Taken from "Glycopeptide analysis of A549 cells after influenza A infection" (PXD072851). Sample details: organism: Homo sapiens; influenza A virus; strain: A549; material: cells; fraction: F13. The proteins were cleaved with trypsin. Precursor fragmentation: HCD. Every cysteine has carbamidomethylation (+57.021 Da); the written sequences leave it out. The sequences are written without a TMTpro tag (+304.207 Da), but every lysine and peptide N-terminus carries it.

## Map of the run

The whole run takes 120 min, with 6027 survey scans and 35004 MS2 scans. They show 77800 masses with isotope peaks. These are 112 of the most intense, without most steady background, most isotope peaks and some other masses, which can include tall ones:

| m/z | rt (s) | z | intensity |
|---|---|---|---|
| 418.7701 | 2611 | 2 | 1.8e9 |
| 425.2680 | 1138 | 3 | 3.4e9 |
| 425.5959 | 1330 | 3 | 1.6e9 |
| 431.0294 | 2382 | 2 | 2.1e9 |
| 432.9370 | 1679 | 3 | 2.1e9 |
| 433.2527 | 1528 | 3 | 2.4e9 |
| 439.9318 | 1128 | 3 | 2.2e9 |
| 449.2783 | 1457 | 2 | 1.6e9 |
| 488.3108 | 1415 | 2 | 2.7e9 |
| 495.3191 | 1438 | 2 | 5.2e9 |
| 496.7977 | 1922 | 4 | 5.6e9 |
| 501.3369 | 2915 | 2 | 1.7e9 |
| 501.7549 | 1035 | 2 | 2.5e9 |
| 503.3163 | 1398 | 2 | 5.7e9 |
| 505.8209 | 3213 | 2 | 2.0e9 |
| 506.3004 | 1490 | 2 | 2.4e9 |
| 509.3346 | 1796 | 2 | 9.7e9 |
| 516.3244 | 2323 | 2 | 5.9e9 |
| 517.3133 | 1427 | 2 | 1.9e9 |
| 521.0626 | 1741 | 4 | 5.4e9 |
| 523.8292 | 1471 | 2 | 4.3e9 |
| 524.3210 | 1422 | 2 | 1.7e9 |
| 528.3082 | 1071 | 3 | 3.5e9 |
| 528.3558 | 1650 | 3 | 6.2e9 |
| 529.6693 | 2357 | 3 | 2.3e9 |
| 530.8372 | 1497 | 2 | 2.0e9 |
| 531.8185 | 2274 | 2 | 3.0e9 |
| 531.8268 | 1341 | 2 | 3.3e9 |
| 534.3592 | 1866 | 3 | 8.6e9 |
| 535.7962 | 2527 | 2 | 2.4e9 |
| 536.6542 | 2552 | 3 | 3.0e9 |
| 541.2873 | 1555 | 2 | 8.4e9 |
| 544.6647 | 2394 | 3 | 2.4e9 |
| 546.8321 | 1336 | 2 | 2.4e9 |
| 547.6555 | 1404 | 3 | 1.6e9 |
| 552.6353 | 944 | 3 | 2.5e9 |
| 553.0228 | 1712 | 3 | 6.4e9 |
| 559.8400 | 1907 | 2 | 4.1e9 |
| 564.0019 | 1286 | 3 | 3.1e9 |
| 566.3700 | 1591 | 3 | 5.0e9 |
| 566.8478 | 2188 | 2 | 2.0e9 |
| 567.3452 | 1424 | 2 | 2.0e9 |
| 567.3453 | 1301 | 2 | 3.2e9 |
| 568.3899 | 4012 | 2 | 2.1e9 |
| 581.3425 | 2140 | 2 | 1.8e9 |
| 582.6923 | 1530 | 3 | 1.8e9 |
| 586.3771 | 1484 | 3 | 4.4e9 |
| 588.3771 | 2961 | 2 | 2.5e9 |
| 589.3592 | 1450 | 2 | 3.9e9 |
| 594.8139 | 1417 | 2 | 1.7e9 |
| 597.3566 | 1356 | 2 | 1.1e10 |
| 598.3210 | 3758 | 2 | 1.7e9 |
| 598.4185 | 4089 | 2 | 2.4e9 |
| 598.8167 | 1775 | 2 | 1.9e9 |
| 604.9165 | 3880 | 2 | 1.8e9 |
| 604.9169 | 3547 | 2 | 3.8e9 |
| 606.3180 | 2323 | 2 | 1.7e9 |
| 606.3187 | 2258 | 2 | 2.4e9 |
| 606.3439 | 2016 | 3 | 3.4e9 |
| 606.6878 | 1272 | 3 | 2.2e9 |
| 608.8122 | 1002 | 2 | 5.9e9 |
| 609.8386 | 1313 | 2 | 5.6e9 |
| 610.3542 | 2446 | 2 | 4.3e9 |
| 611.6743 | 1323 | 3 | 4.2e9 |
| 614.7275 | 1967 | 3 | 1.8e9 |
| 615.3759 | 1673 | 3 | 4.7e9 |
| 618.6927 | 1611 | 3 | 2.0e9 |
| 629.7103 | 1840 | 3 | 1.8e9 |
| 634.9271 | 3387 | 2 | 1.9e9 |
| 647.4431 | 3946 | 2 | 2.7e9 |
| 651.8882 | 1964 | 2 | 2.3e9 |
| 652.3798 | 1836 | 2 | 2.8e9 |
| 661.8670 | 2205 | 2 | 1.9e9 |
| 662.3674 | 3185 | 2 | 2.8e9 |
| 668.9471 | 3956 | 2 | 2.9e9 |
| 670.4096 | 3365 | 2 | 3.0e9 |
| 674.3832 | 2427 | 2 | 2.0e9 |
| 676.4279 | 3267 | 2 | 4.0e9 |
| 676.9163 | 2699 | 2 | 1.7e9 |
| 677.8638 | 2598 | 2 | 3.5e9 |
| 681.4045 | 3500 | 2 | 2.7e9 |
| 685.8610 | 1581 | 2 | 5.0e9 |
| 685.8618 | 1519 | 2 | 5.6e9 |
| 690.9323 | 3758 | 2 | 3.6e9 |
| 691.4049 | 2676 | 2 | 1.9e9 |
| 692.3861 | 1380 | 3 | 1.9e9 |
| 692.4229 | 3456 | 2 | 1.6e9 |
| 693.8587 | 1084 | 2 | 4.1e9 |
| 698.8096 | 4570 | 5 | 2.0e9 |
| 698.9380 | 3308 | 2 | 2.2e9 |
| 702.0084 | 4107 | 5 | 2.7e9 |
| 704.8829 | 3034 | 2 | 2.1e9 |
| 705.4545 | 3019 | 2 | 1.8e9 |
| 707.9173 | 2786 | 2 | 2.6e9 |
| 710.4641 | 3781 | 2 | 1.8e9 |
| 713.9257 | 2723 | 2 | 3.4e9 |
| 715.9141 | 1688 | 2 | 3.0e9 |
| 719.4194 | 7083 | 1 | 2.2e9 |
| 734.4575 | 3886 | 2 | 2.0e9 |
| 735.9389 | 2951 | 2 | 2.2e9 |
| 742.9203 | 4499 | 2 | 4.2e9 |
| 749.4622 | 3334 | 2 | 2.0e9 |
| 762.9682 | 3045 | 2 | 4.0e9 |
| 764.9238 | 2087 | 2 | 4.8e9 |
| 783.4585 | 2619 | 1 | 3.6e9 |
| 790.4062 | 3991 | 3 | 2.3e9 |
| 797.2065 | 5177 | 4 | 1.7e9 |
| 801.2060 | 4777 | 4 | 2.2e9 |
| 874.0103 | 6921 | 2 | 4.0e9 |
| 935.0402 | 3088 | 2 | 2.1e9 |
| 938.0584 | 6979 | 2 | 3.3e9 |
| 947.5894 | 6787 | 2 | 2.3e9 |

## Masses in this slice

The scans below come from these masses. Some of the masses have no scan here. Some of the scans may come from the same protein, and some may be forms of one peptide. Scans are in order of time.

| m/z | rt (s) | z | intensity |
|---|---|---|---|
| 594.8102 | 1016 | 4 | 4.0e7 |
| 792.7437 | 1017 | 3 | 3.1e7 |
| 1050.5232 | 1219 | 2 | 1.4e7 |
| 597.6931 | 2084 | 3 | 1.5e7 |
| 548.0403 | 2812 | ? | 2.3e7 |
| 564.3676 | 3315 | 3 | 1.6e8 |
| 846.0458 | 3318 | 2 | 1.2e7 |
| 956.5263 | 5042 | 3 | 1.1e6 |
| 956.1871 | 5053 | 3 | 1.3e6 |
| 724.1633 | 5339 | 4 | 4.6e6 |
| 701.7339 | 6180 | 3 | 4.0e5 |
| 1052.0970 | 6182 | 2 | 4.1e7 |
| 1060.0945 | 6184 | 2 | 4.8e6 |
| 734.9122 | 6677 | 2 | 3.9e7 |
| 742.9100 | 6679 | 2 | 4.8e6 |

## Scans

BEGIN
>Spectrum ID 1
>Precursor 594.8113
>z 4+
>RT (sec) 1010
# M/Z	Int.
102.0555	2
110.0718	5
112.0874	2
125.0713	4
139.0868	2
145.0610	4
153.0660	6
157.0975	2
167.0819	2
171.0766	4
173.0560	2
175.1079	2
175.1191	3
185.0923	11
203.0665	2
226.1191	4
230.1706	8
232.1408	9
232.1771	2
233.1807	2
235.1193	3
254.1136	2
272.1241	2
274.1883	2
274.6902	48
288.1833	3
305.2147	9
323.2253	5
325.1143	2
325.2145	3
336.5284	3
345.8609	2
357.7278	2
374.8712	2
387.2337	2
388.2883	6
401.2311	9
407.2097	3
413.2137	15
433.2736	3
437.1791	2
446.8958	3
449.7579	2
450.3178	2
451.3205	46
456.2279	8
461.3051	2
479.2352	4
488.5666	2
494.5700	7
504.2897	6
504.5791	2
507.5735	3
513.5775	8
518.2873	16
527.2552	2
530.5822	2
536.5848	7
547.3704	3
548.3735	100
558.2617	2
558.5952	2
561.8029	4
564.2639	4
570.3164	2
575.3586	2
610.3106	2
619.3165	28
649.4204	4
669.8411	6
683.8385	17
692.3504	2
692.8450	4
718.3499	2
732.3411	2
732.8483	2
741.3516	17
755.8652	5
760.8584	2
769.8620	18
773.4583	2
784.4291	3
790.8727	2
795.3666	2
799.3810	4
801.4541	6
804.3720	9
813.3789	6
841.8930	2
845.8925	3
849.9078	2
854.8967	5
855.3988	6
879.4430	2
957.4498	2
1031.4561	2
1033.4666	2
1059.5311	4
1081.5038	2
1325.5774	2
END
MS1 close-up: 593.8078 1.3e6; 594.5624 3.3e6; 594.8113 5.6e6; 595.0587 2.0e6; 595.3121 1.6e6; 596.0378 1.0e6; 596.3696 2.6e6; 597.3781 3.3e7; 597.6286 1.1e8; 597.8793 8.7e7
Candidates:
1) NRPEPHSDEN[Deamidated]GSTTPK selected as M+1, probable, 90%
From: CCAAT/enhancer-binding protein zeta (CEBPZ, Q03701)
Interpreted peaks: 451.3205 -> y1; 548.3735 -> y2; 274.6902 -> y2²⁺; 649.4204 -> y3; 325.2145 -> y3²⁺; 575.3586 -> b2; 288.1833 -> b2²⁺; 801.4541 -> b4; 401.2311 -> b4²⁺; 449.7579 -> b5²⁺; 518.2873 -> b6²⁺; 345.8609 -> b6³⁺; 561.8029 -> b7²⁺; 374.8712 -> b7³⁺; 619.3165 -> b8²⁺; 413.2137 -> b8³⁺; 683.8385 -> b9²⁺; 456.2279 -> b9³⁺; 741.3516 -> b10²⁺; 494.5700 -> b10³⁺; 769.8620 -> b11²⁺; 513.5775 -> b11³⁺; 813.3789 -> b12²⁺; 784.4291 -> b4-NH3; 610.3106 -> b8-H2O²⁺; 732.3411 -> b10-H2O²⁺; 760.8584 -> b11-H2O²⁺; 804.3720 -> b12-H2O²⁺; 854.8967 -> b13-H2O²⁺; 773.4583 -> a4; 145.0610 -> int. GS; 173.0560 -> int. N[Deamidated]G; 203.0665 -> int. SD; 235.1193 -> int. PH; 437.1791 -> int. PHSD; 102.0555 -> imm. E; 110.0718 -> imm. H; 112.0874 -> imm. R-NH3; 305.2147 -> intact tag; 732.8483 -> b10-H2O²⁺ M+1; 855.3988 -> b13-H2O²⁺ M+1

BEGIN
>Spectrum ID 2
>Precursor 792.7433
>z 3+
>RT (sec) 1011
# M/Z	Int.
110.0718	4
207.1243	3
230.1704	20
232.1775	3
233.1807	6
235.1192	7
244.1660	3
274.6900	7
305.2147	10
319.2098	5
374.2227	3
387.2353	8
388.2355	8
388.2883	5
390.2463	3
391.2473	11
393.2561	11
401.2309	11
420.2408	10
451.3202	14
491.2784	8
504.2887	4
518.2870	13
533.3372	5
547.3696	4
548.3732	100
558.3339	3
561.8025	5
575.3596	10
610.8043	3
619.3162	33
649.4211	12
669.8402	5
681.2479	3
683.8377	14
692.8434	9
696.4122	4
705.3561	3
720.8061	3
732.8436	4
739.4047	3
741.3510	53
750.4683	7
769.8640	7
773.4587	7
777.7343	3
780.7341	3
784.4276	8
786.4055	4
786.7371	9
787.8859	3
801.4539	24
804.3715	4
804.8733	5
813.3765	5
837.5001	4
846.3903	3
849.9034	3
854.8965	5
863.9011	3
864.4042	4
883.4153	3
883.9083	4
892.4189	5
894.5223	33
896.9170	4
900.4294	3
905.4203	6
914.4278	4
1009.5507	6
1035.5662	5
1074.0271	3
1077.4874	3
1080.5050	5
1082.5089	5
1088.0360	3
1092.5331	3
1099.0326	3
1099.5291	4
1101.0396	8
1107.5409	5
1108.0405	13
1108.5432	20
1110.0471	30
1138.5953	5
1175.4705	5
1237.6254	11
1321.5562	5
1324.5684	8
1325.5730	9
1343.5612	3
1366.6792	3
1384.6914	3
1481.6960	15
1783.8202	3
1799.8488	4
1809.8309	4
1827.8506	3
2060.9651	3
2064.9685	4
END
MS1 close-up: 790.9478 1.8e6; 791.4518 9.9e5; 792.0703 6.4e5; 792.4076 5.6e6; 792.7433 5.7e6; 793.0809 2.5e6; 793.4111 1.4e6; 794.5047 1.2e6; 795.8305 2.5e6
Candidates:
1) NRPEPHSDEN[Deamidated]GSTTPK selected as M+1, probable, 90%
From: CCAAT/enhancer-binding protein zeta (CEBPZ, Q03701)
Interpreted peaks: 451.3202 -> y1; 548.3732 -> y2; 274.6900 -> y2²⁺; 649.4211 -> y3; 750.4683 -> y4; 837.5001 -> y5; 894.5223 -> y6; 1009.5507 -> y7; 1138.5953 -> y8; 787.8859 -> y12²⁺; 575.3596 -> b2; 801.4539 -> b4; 401.2309 -> b4²⁺; 1035.5662 -> b6; 518.2870 -> b6²⁺; 561.8025 -> b7²⁺; 1237.6254 -> b8; 619.3162 -> b8²⁺; 1366.6792 -> b9; 683.8377 -> b9²⁺; 1481.6960 -> b10; 741.3510 -> b10²⁺; 769.8640 -> b11²⁺; 813.3765 -> b12²⁺; 863.9011 -> b13²⁺; 1827.8506 -> b14; 914.4278 -> b14²⁺; 1783.8202 -> y14-NH3; 892.4189 -> y14-NH3²⁺; 558.3339 -> b2-NH3; 784.4276 -> b4-NH3; 610.8043 -> b8-NH3²⁺; 732.8436 -> b10-NH3²⁺; 804.3715 -> b12-H2O²⁺; 854.8965 -> b13-H2O²⁺; 1809.8309 -> b14-H2O; 905.4203 -> b14-H2O²⁺; 547.3696 -> a2; 773.4587 -> a4; 1799.8488 -> a14; 786.4055 -> parent-H2O³⁺; 786.7371 -> parent-NH3³⁺; 207.1243 -> int. PH-CO; 235.1192 -> int. PH; 681.2479 -> int. PHSDEN[Deamidated]; 110.0718 -> imm. H; 305.2147 -> intact tag; 804.8733 -> b12-H2O²⁺ M+1; 864.4042 -> b13²⁺ M+1

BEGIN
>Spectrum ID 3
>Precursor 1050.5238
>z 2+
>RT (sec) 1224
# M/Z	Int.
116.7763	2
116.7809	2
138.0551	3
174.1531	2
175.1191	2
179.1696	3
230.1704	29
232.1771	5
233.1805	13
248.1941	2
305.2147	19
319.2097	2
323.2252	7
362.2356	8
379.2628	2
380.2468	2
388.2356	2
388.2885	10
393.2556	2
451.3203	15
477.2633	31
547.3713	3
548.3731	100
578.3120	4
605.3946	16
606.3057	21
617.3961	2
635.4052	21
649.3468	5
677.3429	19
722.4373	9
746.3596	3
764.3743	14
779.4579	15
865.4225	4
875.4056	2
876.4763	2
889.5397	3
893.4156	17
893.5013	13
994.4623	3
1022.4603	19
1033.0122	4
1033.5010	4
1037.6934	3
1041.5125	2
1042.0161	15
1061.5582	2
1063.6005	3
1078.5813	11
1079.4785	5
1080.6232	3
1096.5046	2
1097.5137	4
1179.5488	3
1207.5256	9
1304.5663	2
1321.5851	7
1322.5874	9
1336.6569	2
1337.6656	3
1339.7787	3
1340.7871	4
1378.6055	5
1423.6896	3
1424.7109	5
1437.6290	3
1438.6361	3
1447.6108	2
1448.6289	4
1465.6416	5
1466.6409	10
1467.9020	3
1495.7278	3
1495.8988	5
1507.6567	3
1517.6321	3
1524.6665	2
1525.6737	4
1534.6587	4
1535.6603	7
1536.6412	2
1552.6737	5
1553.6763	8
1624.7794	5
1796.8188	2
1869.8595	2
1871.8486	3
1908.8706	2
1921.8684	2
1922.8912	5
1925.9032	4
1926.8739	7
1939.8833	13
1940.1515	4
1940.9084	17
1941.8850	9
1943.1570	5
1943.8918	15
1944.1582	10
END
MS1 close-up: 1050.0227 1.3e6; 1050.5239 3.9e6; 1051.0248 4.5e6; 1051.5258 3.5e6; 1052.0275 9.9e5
Candidates:
1) GDEASEEGQNGSSPK, confident, 99%
From: Alpha-adducin (ADD1, P35611)
Interpreted peaks: 451.3203 -> y1; 548.3731 -> y2; 635.4052 -> y3; 722.4373 -> y4; 779.4579 -> y5; 893.5013 -> y6; 1078.5813 -> y8; 1336.6569 -> y10; 1423.6896 -> y11; 362.2356 -> b1; 477.2633 -> b2; 606.3057 -> b3; 677.3429 -> b4; 764.3743 -> b5; 893.4156 -> b6; 1022.4603 -> b7; 1079.4785 -> b8; 1321.5851 -> b10; 1378.6055 -> b11; 1465.6416 -> b12; 1552.6737 -> b13; 617.3961 -> y3-H2O; 876.4763 -> y6-NH3; 1061.5582 -> y8-NH3; 746.3596 -> b5-H2O; 875.4056 -> b6-H2O; 1304.5663 -> b10-NH3; 1534.6587 -> b13-H2O; 578.3120 -> a3; 649.3468 -> a4; 865.4225 -> a6; 994.4623 -> a7; 1524.6665 -> a13; 1041.5125 -> parent-H2O²⁺; 1042.0161 -> parent-NH3²⁺; 305.2147 -> intact tag; 1322.5874 -> b10 M+1; 1337.6656 -> y10 M+1; 1535.6603 -> b13-H2O M+1; 1553.6763 -> b13 M+1

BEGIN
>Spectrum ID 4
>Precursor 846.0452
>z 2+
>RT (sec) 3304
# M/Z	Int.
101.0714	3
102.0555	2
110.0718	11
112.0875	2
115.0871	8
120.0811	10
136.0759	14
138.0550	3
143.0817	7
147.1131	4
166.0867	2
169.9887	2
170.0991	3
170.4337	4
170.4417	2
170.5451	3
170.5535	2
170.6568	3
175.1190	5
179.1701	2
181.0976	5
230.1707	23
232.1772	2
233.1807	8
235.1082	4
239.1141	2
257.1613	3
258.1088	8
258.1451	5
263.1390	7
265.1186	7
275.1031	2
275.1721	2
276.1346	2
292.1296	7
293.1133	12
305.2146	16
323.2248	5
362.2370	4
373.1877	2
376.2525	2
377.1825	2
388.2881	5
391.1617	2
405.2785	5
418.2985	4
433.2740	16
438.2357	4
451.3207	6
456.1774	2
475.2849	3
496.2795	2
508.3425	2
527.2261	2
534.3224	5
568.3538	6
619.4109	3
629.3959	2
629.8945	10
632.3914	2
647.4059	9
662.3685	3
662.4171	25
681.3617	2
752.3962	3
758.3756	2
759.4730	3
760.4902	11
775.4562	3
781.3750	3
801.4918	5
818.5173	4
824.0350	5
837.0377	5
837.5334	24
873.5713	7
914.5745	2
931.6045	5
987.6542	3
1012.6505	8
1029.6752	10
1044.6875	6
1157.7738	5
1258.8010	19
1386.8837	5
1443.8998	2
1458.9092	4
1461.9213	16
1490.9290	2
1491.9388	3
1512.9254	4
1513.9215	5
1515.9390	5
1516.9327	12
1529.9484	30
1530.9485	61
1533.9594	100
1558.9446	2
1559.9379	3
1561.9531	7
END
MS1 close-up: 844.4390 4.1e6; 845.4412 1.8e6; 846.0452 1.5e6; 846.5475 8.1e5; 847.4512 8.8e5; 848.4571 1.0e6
Candidates:
1) QTLLLRPGGK, confident, 99%
From: CCAAT/enhancer-binding protein zeta (CEBPZ, Q03701)
Interpreted peaks: 451.3207 -> y1; 508.3425 -> y2; 662.4171 -> y4; 818.5173 -> y5; 931.6045 -> y6; 1044.6875 -> y7; 1157.7738 -> y8; 433.2740 -> b1; 534.3224 -> b2; 647.4059 -> b3; 760.4902 -> b4; 873.5713 -> b5; 1029.6752 -> b6; 801.4918 -> y5-NH3; 914.5745 -> y6-NH3; 629.3959 -> b3-H2O; 1012.6505 -> b6-NH3; 405.2785 -> a1; 619.4109 -> a3; 837.0377 -> parent-H2O²⁺; 837.5334 -> parent-NH3²⁺; 101.0714 -> imm. Q; 112.0875 -> imm. R-NH3; 305.2146 -> intact tag

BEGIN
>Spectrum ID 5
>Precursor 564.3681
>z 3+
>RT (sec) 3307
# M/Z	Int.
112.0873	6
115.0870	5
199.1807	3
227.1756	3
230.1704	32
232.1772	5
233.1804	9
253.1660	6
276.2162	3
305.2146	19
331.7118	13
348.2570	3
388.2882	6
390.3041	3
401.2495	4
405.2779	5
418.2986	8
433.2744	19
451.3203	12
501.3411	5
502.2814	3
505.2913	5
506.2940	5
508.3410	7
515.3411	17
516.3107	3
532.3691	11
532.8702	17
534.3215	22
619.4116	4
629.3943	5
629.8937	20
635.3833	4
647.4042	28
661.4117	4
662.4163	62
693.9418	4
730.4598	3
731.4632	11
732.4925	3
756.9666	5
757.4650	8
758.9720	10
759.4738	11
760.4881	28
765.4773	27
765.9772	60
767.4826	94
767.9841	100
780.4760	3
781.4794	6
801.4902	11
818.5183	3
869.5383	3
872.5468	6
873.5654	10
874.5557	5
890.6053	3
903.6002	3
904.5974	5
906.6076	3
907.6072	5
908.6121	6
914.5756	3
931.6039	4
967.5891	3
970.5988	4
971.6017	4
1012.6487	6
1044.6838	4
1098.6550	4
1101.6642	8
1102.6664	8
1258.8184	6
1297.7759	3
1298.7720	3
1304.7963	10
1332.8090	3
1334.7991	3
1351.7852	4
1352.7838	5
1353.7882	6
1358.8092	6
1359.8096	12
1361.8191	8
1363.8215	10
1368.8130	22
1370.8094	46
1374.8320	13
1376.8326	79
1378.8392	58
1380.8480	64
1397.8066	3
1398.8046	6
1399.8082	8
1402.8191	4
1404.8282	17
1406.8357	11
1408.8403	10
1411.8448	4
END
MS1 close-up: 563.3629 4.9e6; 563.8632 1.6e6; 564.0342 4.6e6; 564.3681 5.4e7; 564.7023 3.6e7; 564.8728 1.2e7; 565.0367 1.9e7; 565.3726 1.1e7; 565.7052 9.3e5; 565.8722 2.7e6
Same neutral mass as scan 4, at another charge and at about the same time. Shared peaks include that scan's b4, b5, y1, y2, y4, y5, y6 and y7.
Candidates:
1) QTLLLRPGGK, confident, 99%
From: CCAAT/enhancer-binding protein zeta (CEBPZ, Q03701)
Interpreted peaks: 451.3203 -> y1; 508.3410 -> y2; 662.4163 -> y4; 331.7118 -> y4²⁺; 818.5183 -> y5; 931.6039 -> y6; 1044.6838 -> y7; 1258.8184 -> y9; 433.2744 -> b1; 534.3215 -> b2; 647.4042 -> b3; 760.4881 -> b4; 873.5654 -> b5; 515.3411 -> b6²⁺; 801.4902 -> y5-NH3; 401.2495 -> y5-NH3²⁺; 914.5756 -> y6-NH3; 516.3107 -> b2-H2O; 629.3943 -> b3-H2O; 1012.6487 -> b6-NH3; 405.2779 -> a1; 619.4116 -> a3; 732.4925 -> a4; 112.0873 -> imm. R-NH3; 305.2146 -> intact tag

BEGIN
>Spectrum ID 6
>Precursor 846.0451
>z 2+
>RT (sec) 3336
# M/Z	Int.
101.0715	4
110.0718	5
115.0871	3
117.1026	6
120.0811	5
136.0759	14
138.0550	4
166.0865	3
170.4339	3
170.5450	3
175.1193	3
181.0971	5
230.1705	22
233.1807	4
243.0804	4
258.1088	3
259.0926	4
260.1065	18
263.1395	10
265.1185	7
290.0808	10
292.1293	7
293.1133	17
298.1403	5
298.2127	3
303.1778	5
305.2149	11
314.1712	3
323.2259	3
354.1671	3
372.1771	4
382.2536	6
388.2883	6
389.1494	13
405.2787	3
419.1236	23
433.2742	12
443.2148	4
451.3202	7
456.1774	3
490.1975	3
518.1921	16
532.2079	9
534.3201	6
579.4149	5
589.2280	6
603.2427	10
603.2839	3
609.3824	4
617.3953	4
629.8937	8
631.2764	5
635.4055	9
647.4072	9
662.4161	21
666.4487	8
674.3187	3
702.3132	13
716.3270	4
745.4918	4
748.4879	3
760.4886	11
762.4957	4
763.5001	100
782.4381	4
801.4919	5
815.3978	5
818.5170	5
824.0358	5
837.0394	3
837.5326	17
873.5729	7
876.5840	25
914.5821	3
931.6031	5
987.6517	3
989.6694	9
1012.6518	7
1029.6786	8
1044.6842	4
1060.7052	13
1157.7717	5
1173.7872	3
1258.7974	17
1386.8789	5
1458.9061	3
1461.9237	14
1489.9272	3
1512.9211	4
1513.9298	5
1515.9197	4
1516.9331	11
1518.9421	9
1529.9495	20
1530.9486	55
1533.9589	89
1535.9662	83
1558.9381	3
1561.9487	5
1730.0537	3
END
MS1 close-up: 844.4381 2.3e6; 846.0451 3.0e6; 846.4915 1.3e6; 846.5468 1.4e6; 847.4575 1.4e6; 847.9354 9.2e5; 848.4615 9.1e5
Same precursor as scan 4. The peaks in common include that scan's b5, b6, y1, y4, y5, y6, y7 and y8.
Candidates:
1) QTLLLRPGGK, confident, 99%
From: CCAAT/enhancer-binding protein zeta (CEBPZ, Q03701)
Interpreted peaks: 451.3202 -> y1; 662.4161 -> y4; 818.5170 -> y5; 931.6031 -> y6; 1044.6842 -> y7; 1157.7717 -> y8; 433.2742 -> b1; 534.3201 -> b2; 647.4072 -> b3; 760.4886 -> b4; 873.5729 -> b5; 1029.6786 -> b6; 801.4919 -> y5-NH3; 914.5821 -> y6-NH3; 1012.6518 -> b6-NH3; 405.2787 -> a1; 837.0394 -> parent-H2O²⁺; 837.5326 -> parent-NH3²⁺; 101.0715 -> imm. Q; 305.2149 -> intact tag

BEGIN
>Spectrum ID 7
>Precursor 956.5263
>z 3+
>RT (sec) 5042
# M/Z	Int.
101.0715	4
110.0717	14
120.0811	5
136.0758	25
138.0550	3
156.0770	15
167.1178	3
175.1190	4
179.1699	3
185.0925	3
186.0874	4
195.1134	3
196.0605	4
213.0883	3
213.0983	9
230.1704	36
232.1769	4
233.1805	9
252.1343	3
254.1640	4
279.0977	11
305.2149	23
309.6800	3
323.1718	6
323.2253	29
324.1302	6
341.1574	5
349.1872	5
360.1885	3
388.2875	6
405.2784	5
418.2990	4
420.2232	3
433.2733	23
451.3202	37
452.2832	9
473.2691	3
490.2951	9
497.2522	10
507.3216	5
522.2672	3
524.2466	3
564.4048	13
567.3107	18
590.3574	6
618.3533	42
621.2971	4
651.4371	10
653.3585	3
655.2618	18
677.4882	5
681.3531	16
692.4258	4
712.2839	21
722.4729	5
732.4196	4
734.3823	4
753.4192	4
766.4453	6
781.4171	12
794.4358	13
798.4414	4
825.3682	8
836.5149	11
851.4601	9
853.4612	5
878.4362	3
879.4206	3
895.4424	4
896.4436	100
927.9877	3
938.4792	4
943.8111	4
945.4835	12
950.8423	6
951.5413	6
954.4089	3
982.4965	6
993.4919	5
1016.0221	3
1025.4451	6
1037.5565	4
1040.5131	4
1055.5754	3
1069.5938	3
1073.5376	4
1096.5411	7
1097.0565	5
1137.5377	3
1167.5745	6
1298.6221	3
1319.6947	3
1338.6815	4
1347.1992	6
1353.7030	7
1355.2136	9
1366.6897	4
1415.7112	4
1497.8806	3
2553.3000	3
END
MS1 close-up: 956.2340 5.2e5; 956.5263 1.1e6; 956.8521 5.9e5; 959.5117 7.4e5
Candidates:
1) FDNIGMNAMANKDNASLK selected as M+1, probable, 90%
From: CCAAT/enhancer-binding protein zeta (CEBPZ, Q03701)
Interpreted peaks: 451.3202 -> y1; 564.4048 -> y2; 651.4371 -> y3; 722.4729 -> y4; 836.5149 -> y5; 951.5413 -> y6; 692.4258 -> y7²⁺; 1497.8806 -> y8; 452.2832 -> b1; 567.3107 -> b2; 681.3531 -> b3; 794.4358 -> b4; 851.4601 -> b5; 982.4965 -> b6; 1096.5411 -> b7; 1167.5745 -> b8; 1298.6221 -> b9; 1016.0221 -> b13²⁺; 653.3585 -> a3; 766.4453 -> a4; 120.0811 -> imm. F; 305.2149 -> intact tag

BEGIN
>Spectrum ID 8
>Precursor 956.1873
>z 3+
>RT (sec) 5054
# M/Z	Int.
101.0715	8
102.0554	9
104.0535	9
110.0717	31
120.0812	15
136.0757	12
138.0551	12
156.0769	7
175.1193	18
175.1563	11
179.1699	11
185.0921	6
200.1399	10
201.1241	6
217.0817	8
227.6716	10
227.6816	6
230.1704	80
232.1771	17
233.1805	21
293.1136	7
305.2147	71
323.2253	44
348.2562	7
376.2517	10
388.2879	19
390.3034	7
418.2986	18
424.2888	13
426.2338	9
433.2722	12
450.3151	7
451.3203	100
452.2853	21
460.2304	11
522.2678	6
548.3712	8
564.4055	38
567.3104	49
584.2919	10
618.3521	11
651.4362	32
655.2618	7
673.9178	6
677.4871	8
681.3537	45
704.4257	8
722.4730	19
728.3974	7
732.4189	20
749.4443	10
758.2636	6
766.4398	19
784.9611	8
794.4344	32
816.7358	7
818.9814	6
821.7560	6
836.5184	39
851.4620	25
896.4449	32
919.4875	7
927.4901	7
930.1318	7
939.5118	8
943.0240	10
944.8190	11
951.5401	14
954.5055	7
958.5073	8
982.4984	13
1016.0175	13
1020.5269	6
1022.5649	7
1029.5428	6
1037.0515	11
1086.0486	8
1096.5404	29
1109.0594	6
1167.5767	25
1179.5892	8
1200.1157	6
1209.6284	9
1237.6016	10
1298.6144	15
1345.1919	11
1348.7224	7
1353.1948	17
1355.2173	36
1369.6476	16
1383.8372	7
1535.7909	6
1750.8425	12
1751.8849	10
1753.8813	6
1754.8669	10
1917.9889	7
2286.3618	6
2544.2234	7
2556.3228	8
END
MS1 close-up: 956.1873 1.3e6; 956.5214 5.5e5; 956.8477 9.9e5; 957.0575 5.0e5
Candidates:
1) FDNIGMNAMANKDNASLK, confident, 99%
From: CCAAT/enhancer-binding protein zeta (CEBPZ, Q03701)
Interpreted peaks: 451.3203 -> y1; 564.4055 -> y2; 651.4362 -> y3; 722.4730 -> y4; 836.5184 -> y5; 951.5401 -> y6; 1383.8372 -> y7; 749.4443 -> y8²⁺; 784.9611 -> y9²⁺; 943.0240 -> y12²⁺; 1037.0515 -> y14²⁺; 452.2853 -> b1; 567.3104 -> b2; 681.3537 -> b3; 794.4344 -> b4; 851.4620 -> b5; 982.4984 -> b6; 1096.5404 -> b7; 1167.5767 -> b8; 1298.6144 -> b9; 1369.6476 -> b10; 958.5073 -> b12²⁺; 1016.0175 -> b13²⁺; 1200.1157 -> b17-NH3²⁺; 424.2888 -> a1; 766.4398 -> a4; 954.5055 -> a6; 201.1241 -> int. SL; 104.0535 -> imm. M; 120.0812 -> imm. F; 305.2147 -> intact tag

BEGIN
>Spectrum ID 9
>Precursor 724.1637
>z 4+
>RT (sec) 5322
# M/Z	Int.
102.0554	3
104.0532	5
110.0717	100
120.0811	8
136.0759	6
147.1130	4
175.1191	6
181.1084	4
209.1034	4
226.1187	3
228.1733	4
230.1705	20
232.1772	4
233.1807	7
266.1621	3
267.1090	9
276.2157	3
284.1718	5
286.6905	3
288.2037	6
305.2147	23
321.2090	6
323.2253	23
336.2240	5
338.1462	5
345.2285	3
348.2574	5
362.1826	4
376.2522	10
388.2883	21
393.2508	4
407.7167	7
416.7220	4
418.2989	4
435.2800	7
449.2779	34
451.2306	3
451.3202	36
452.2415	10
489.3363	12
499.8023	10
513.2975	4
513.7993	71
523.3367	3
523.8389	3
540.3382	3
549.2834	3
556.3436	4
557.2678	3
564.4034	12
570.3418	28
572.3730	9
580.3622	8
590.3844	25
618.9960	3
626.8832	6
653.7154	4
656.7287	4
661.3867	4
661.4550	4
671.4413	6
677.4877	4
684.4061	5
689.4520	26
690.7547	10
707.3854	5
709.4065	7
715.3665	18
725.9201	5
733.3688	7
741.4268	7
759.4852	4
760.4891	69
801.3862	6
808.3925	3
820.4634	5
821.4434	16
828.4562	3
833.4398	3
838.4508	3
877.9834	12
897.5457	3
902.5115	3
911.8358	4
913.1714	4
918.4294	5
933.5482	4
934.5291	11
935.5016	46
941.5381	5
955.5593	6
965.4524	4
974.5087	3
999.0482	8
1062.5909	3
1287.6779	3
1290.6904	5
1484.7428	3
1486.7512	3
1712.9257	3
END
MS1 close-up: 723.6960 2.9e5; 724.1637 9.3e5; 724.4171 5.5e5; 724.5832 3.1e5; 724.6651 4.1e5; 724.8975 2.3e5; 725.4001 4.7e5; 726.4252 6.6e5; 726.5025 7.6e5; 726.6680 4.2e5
Candidates:
1) ALTVAHELLCNKPEEEK, confident, 99%
From: CCAAT/enhancer-binding protein zeta (CEBPZ, Q03701)
Interpreted peaks: 451.3202 -> y1; 580.3622 -> y2; 709.4065 -> y3; 838.4508 -> y4; 935.5016 -> y5; 684.4061 -> y6²⁺; 741.4268 -> y7²⁺; 821.4434 -> y8²⁺; 877.9834 -> y9²⁺; 934.5291 -> y10²⁺; 999.0482 -> y11²⁺; 376.2522 -> b1; 489.3363 -> b2; 590.3844 -> b3; 689.4520 -> b4; 760.4891 -> b5; 897.5457 -> b6; 449.2779 -> b6²⁺; 513.7993 -> b7²⁺; 570.3418 -> b8²⁺; 626.8832 -> b9²⁺; 653.7154 -> b12³⁺; 572.3730 -> b3-H2O; 671.4413 -> b4-H2O; 348.2574 -> a1; 661.4550 -> a4; 181.1084 -> int. AH-CO; 209.1034 -> int. AH; 267.1090 -> int. HE; 338.1462 -> int. AHE; 451.2306 -> int. AHEL; 707.3854 -> int. CNK; 820.4634 -> int. LCNK; 102.0554 -> imm. E; 110.0717 -> imm. H; 305.2147 -> intact tag

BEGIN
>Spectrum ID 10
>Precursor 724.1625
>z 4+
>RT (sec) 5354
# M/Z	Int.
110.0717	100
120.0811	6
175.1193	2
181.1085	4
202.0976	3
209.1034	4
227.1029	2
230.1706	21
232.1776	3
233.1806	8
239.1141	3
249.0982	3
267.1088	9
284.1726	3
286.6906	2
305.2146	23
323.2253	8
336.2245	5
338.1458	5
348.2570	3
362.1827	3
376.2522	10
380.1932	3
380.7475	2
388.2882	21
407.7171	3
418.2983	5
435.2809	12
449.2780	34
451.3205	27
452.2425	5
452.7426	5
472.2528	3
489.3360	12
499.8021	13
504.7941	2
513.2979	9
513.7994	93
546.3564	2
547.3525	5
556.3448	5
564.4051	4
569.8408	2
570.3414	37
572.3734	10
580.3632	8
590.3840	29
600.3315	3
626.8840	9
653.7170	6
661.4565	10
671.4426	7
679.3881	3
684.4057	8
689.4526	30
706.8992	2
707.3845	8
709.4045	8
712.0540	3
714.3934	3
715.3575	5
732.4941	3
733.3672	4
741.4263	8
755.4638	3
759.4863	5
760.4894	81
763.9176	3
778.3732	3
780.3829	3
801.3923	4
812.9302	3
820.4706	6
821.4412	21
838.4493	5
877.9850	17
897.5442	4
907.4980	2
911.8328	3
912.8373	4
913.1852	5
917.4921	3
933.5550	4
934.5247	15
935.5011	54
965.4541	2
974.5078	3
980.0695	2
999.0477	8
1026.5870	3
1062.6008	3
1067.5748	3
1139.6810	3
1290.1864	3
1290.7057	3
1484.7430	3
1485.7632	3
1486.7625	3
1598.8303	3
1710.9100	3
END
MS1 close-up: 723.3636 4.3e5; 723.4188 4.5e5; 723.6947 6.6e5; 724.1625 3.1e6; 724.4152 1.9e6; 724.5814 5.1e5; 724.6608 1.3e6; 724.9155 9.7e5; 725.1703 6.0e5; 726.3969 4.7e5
Same precursor as scan 9. Recurring here: that scan's y4, y5, y6²⁺, y7²⁺, y8²⁺, y9²⁺, y10²⁺ and y11²⁺.
Candidates:
1) ALTVAHELLCNKPEEEK, confident, 99%
From: CCAAT/enhancer-binding protein zeta (CEBPZ, Q03701)
Interpreted peaks: 451.3205 -> y1; 580.3632 -> y2; 709.4045 -> y3; 838.4493 -> y4; 935.5011 -> y5; 684.4057 -> y6²⁺; 741.4263 -> y7²⁺; 821.4412 -> y8²⁺; 877.9850 -> y9²⁺; 934.5247 -> y10²⁺; 999.0477 -> y11²⁺; 1067.5748 -> y12²⁺; 712.0540 -> y12³⁺; 376.2522 -> b1; 489.3360 -> b2; 590.3840 -> b3; 689.4526 -> b4; 760.4894 -> b5; 897.5442 -> b6; 449.2780 -> b6²⁺; 1026.5870 -> b7; 513.7994 -> b7²⁺; 1139.6810 -> b8; 570.3414 -> b8²⁺; 626.8840 -> b9²⁺; 706.8992 -> b10²⁺; 763.9176 -> b11²⁺; 980.0695 -> b12²⁺; 653.7170 -> b12³⁺; 917.4921 -> y5-H2O; 812.9302 -> y8-NH3²⁺; 572.3734 -> b3-H2O; 671.4426 -> b4-H2O; 504.7941 -> b7-H2O²⁺; 348.2570 -> a1; 661.4565 -> a4; 732.4941 -> a5; 181.1085 -> int. AH-CO; 209.1034 -> int. AH; 227.1029 -> int. PE; 239.1141 -> int. HE-CO; 249.0982 -> int. HE-H2O; 267.1088 -> int. HE; 338.1458 -> int. AHE; 362.1827 -> int. HEL-H2O; 380.1932 -> int. HEL; 547.3525 -> int. NK; 707.3845 -> int. CNK; 820.4706 -> int. LCNK; 110.0717 -> imm. H; 305.2146 -> intact tag

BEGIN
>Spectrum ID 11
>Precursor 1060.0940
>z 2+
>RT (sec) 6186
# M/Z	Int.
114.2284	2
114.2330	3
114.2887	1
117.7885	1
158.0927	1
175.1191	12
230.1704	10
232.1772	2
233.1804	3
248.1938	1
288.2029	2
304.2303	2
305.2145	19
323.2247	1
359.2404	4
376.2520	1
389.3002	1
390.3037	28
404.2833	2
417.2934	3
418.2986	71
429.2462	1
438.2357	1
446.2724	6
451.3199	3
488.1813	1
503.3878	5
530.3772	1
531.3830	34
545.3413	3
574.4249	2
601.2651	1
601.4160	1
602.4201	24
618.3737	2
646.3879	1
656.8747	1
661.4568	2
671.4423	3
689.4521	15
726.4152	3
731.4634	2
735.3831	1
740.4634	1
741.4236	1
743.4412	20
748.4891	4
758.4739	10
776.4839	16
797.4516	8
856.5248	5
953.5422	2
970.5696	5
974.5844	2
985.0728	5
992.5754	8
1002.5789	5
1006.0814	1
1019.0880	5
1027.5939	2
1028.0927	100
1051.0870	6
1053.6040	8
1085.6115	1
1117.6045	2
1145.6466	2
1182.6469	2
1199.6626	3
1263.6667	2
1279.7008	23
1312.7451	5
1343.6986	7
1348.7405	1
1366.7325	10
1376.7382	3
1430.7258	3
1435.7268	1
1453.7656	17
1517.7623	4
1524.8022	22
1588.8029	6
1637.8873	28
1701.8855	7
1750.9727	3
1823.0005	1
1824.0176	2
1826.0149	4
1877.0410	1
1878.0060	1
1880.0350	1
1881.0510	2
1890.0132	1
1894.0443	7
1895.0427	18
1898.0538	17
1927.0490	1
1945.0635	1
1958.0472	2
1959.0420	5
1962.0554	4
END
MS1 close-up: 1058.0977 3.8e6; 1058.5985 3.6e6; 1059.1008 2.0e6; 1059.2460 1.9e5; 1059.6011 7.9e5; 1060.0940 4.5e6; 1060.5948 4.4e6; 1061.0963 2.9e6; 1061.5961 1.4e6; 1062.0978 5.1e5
Candidates:
1) IIASSPEM[Oxidation]NLPTVSALR, confident, 99%
From: Pyrroline-5-carboxylate reductase 2 (PYCR2, Q96C36)
Interpreted peaks: 175.1191 -> y1; 288.2029 -> y2; 359.2404 -> y3; 446.2724 -> y4; 545.3413 -> y5; 646.3879 -> y6; 743.4412 -> y7; 856.5248 -> y8; 970.5696 -> y9; 1117.6045 -> y10; 1343.6986 -> y12; 1430.7258 -> y13; 1517.7623 -> y14; 1588.8029 -> y15; 1701.8855 -> y16; 418.2986 -> b1; 531.3830 -> b2; 602.4201 -> b3; 689.4521 -> b4; 776.4839 -> b5; 1002.5789 -> b7; 1263.6667 -> b9; 1376.7382 -> b10; 1945.0635 -> b16; 158.0927 -> y1-NH3; 429.2462 -> y4-NH3; 726.4152 -> y7-NH3; 953.5422 -> y9-NH3; 1053.6040 -> y10-CH4SO; 1182.6469 -> y11-CH4SO; 1279.7008 -> y12-CH4SO; 1366.7325 -> y13-CH4SO; 1453.7656 -> y14-CH4SO; 1524.8022 -> y15-CH4SO; 1637.8873 -> y16-CH4SO; 671.4423 -> b4-H2O; 758.4739 -> b5-H2O; 1085.6115 -> b8-CH4SO; 1199.6626 -> b9-CH4SO; 1312.7451 -> b10-CH4SO; 1927.0490 -> b16-H2O; 390.3037 -> a1; 503.3878 -> a2; 574.4249 -> a3; 661.4568 -> a4; 748.4891 -> a5; 974.5844 -> a7; 1348.7405 -> a10; 1028.0927 -> parent-CH4SO²⁺; 1051.0870 -> parent-H2O²⁺; 488.1813 -> int. PEM[Oxidation]N; 601.2651 -> int. PEM[Oxidation]NL; 305.2145 -> intact tag

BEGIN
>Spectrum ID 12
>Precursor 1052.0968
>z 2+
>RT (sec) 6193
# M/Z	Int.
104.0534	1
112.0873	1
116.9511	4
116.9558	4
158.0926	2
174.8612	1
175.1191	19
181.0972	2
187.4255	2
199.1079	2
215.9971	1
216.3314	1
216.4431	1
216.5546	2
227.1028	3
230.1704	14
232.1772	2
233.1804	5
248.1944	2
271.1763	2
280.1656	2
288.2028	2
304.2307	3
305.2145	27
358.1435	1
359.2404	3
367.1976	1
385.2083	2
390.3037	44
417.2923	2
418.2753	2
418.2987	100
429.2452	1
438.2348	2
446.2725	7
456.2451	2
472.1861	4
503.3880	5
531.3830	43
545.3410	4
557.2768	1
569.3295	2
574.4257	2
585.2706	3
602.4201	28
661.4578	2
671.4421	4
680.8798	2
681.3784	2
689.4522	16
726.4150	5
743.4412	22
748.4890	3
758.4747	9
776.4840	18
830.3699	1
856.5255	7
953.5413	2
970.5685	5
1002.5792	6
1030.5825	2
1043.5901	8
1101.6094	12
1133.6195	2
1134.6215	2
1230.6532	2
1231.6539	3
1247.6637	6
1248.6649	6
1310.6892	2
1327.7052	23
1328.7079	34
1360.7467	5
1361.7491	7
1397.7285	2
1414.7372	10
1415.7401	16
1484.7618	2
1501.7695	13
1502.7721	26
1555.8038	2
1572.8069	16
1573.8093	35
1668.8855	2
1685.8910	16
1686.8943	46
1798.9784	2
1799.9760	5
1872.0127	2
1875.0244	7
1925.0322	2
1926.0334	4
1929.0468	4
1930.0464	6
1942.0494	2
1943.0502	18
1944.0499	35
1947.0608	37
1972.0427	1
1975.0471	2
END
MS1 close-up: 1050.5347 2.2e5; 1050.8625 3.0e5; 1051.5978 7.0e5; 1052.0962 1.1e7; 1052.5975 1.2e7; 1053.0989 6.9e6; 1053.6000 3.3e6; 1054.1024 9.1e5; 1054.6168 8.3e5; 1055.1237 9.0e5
Against scan 11, this peptide measures about 15.99 Da lighter. Recurring here: scan 11's y1, y2, y3, y4, y5, y7, y8 and y9. Moved by the same mass: scan 11's b9 to 1247.6637, b10 to 1360.7467, y10 to 1101.6094, y12 to 1327.7052, y13 to 1414.7372.
Candidates:
1) IIASSPEMNLPTVSALR, confident, 99%
From: Pyrroline-5-carboxylate reductase 2 (PYCR2, Q96C36)
Interpreted peaks: 175.1191 -> y1; 288.2028 -> y2; 359.2404 -> y3; 446.2725 -> y4; 545.3410 -> y5; 743.4412 -> y7; 856.5255 -> y8; 970.5685 -> y9; 1101.6094 -> y10; 1230.6532 -> y11; 1327.7052 -> y12; 1414.7372 -> y13; 1501.7695 -> y14; 1572.8069 -> y15; 1685.8910 -> y16; 418.2987 -> b1; 531.3830 -> b2; 602.4201 -> b3; 689.4522 -> b4; 776.4840 -> b5; 1002.5792 -> b7; 1133.6195 -> b8; 1247.6637 -> b9; 1360.7467 -> b10; 158.0926 -> y1-NH3; 271.1763 -> y2-NH3; 429.2452 -> y4-NH3; 726.4150 -> y7-NH3; 953.5413 -> y9-NH3; 1310.6892 -> y12-NH3; 671.4421 -> b4-H2O; 758.4747 -> b5-H2O; 390.3037 -> a1; 503.3880 -> a2; 574.4257 -> a3; 661.4578 -> a4; 748.4890 -> a5; 1043.5901 -> parent-NH3²⁺; 181.0972 -> int. PT-H2O; 199.1079 -> int. PT; 227.1028 -> int. PE; 358.1435 -> int. PEM; 385.2083 -> int. PTVS; 456.2451 -> int. PTVSA; 472.1861 -> int. PEMN; 569.3295 -> int. PTVSAL; 585.2706 -> int. PEMNL; 104.0534 -> imm. M; 112.0873 -> imm. R-NH3; 305.2145 -> intact tag; 1134.6215 -> b8 M+1; 1231.6539 -> y11 M+1; 1248.6649 -> b9 M+1; 1328.7079 -> y12 M+1; 1361.7491 -> b10 M+1; 1415.7401 -> y13 M+1

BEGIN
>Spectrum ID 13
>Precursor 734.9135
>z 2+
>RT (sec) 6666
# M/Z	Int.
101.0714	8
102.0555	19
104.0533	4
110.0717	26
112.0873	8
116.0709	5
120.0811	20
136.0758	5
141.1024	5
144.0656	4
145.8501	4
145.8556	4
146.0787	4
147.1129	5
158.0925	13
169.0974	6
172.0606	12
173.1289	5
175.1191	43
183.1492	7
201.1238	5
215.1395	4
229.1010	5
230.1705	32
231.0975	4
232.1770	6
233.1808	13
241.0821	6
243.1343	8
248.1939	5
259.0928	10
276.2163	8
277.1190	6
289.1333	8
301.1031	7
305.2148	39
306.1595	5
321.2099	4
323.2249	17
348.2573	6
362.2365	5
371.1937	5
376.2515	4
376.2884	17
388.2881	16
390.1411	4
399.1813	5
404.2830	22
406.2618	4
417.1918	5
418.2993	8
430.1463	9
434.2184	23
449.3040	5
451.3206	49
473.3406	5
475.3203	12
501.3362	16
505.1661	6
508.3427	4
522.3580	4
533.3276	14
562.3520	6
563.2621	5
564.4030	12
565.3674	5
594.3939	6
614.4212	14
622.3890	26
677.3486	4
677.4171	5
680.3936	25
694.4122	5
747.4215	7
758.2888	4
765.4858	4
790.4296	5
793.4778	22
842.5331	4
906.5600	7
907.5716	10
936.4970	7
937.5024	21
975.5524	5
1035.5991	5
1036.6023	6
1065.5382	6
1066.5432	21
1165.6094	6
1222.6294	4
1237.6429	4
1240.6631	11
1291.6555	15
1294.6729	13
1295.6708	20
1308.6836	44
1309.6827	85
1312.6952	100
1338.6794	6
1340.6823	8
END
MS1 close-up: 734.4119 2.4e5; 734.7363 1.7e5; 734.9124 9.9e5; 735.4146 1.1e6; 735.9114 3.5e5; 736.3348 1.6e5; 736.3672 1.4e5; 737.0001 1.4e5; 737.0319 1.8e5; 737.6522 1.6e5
Candidates:
1) VEFILEQMR, confident, 99%
From: 26S proteasome non-ATPase regulatory subunit 12 (PSMD12, O00232)
Interpreted peaks: 175.1191 -> y1; 306.1595 -> y2; 434.2184 -> y3; 563.2621 -> y4; 936.4970 -> y7; 1065.5382 -> y8; 404.2830 -> b1; 533.3276 -> b2; 680.3936 -> b3; 793.4778 -> b4; 906.5600 -> b5; 1035.5991 -> b6; 158.0925 -> y1-NH3; 289.1333 -> y2-NH3; 417.1918 -> y3-NH3; 376.2884 -> a1; 765.4858 -> a4; 371.1937 -> int. LEQ; 101.0714 -> imm. Q; 102.0555 -> imm. E; 104.0533 -> imm. M; 112.0873 -> imm. R-NH3; 120.0811 -> imm. F; 305.2148 -> intact tag; 1036.6023 -> b6 M+1

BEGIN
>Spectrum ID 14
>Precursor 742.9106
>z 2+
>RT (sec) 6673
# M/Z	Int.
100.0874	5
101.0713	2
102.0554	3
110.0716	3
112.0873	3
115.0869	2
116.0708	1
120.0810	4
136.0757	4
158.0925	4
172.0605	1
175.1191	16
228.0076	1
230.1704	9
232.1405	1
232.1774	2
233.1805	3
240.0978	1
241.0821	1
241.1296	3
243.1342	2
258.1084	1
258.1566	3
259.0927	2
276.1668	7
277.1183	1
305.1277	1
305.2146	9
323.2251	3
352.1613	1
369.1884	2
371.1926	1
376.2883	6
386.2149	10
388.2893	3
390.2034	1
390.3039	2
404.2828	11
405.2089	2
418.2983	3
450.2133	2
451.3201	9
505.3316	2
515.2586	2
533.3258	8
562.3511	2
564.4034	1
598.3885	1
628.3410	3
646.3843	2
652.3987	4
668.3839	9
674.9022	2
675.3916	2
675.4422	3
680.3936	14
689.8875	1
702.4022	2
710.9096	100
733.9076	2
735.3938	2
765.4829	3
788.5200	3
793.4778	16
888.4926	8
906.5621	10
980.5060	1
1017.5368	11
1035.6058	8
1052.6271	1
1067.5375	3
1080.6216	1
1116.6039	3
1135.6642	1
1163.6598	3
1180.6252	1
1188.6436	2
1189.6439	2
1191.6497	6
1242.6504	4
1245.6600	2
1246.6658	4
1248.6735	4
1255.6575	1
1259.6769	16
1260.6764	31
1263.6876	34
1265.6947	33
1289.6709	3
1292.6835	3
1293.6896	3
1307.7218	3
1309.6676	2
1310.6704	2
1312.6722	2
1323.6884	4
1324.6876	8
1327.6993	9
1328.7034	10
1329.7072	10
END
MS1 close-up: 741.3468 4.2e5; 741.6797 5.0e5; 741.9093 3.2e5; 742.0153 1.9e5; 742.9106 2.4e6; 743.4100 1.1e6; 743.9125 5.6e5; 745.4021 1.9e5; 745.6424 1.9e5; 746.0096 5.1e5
Compared with scan 13, the neutral mass is about 15.99 Da heavier. Shared peaks include scan 13's b1, b2, b3, b4, b5, b6 and y1. Shifted by that mass: scan 13's y3 to 450.2133.
Candidates:
1) VEFILEQM[Oxidation]R, confident, 99%
From: 26S proteasome non-ATPase regulatory subunit 12 (PSMD12, O00232)
Interpreted peaks: 175.1191 -> y1; 450.2133 -> y3; 404.2828 -> b1; 533.3258 -> b2; 680.3936 -> b3; 793.4778 -> b4; 906.5621 -> b5; 1035.6058 -> b6; 1163.6598 -> b7; 158.0925 -> y1-NH3; 258.1566 -> y2-CH4SO; 305.1277 -> y2-NH3; 386.2149 -> y3-CH4SO; 515.2586 -> y4-CH4SO; 628.3410 -> y5-CH4SO; 888.4926 -> y7-CH4SO; 1017.5368 -> y8-CH4SO; 1292.6835 -> b8-H2O; 376.2883 -> a1; 505.3316 -> a2; 652.3987 -> a3; 765.4829 -> a4; 1135.6642 -> a7; 710.9096 -> parent-CH4SO²⁺; 733.9076 -> parent-H2O²⁺; 101.0713 -> imm. Q; 102.0554 -> imm. E; 112.0873 -> imm. R-NH3; 120.0810 -> imm. F; 305.2146 -> intact tag; 1293.6896 -> b8-H2O M+1

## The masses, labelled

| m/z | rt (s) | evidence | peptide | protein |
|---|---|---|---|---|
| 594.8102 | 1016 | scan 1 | NRPEPHSDEN[Deamidated]GSTTPK selected as M+1 | CEBPZ |
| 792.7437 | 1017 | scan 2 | NRPEPHSDEN[Deamidated]GSTTPK selected as M+1 | CEBPZ |
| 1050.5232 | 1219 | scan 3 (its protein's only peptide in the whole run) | GDEASEEGQNGSSPK | ADD1 (rests on one peptide) |
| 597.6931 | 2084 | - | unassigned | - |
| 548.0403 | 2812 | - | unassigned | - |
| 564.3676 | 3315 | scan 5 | QTLLLRPGGK | CEBPZ |
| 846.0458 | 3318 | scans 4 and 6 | QTLLLRPGGK | CEBPZ |
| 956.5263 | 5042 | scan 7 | FDNIGMNAMANKDNASLK selected as M+1 | CEBPZ |
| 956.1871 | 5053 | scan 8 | FDNIGMNAMANKDNASLK | CEBPZ |
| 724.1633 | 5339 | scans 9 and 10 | ALTVAHELLCNKPEEEK | CEBPZ |
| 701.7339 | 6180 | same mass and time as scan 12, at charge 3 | IIASSPEMNLPTVSALR | PYCR2 |
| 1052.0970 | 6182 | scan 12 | IIASSPEMNLPTVSALR | PYCR2 |
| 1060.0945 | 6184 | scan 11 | IIASSPEM[Oxidation]NLPTVSALR | PYCR2 |
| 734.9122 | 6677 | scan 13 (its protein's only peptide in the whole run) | VEFILEQMR | PSMD12 (rests on one peptide) |
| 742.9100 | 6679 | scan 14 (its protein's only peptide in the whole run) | VEFILEQM[Oxidation]R | PSMD12 (rests on one peptide) |

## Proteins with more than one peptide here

- Scans 1, 2, 4, 5, 6, 7, 8, 9 and 10: 4 peptides of CCAAT/enhancer-binding protein zeta (CEBPZ, Q03701). These scans cover residues 143-158, 173-182, 365-381 and 994-1011 of its 1054 residues.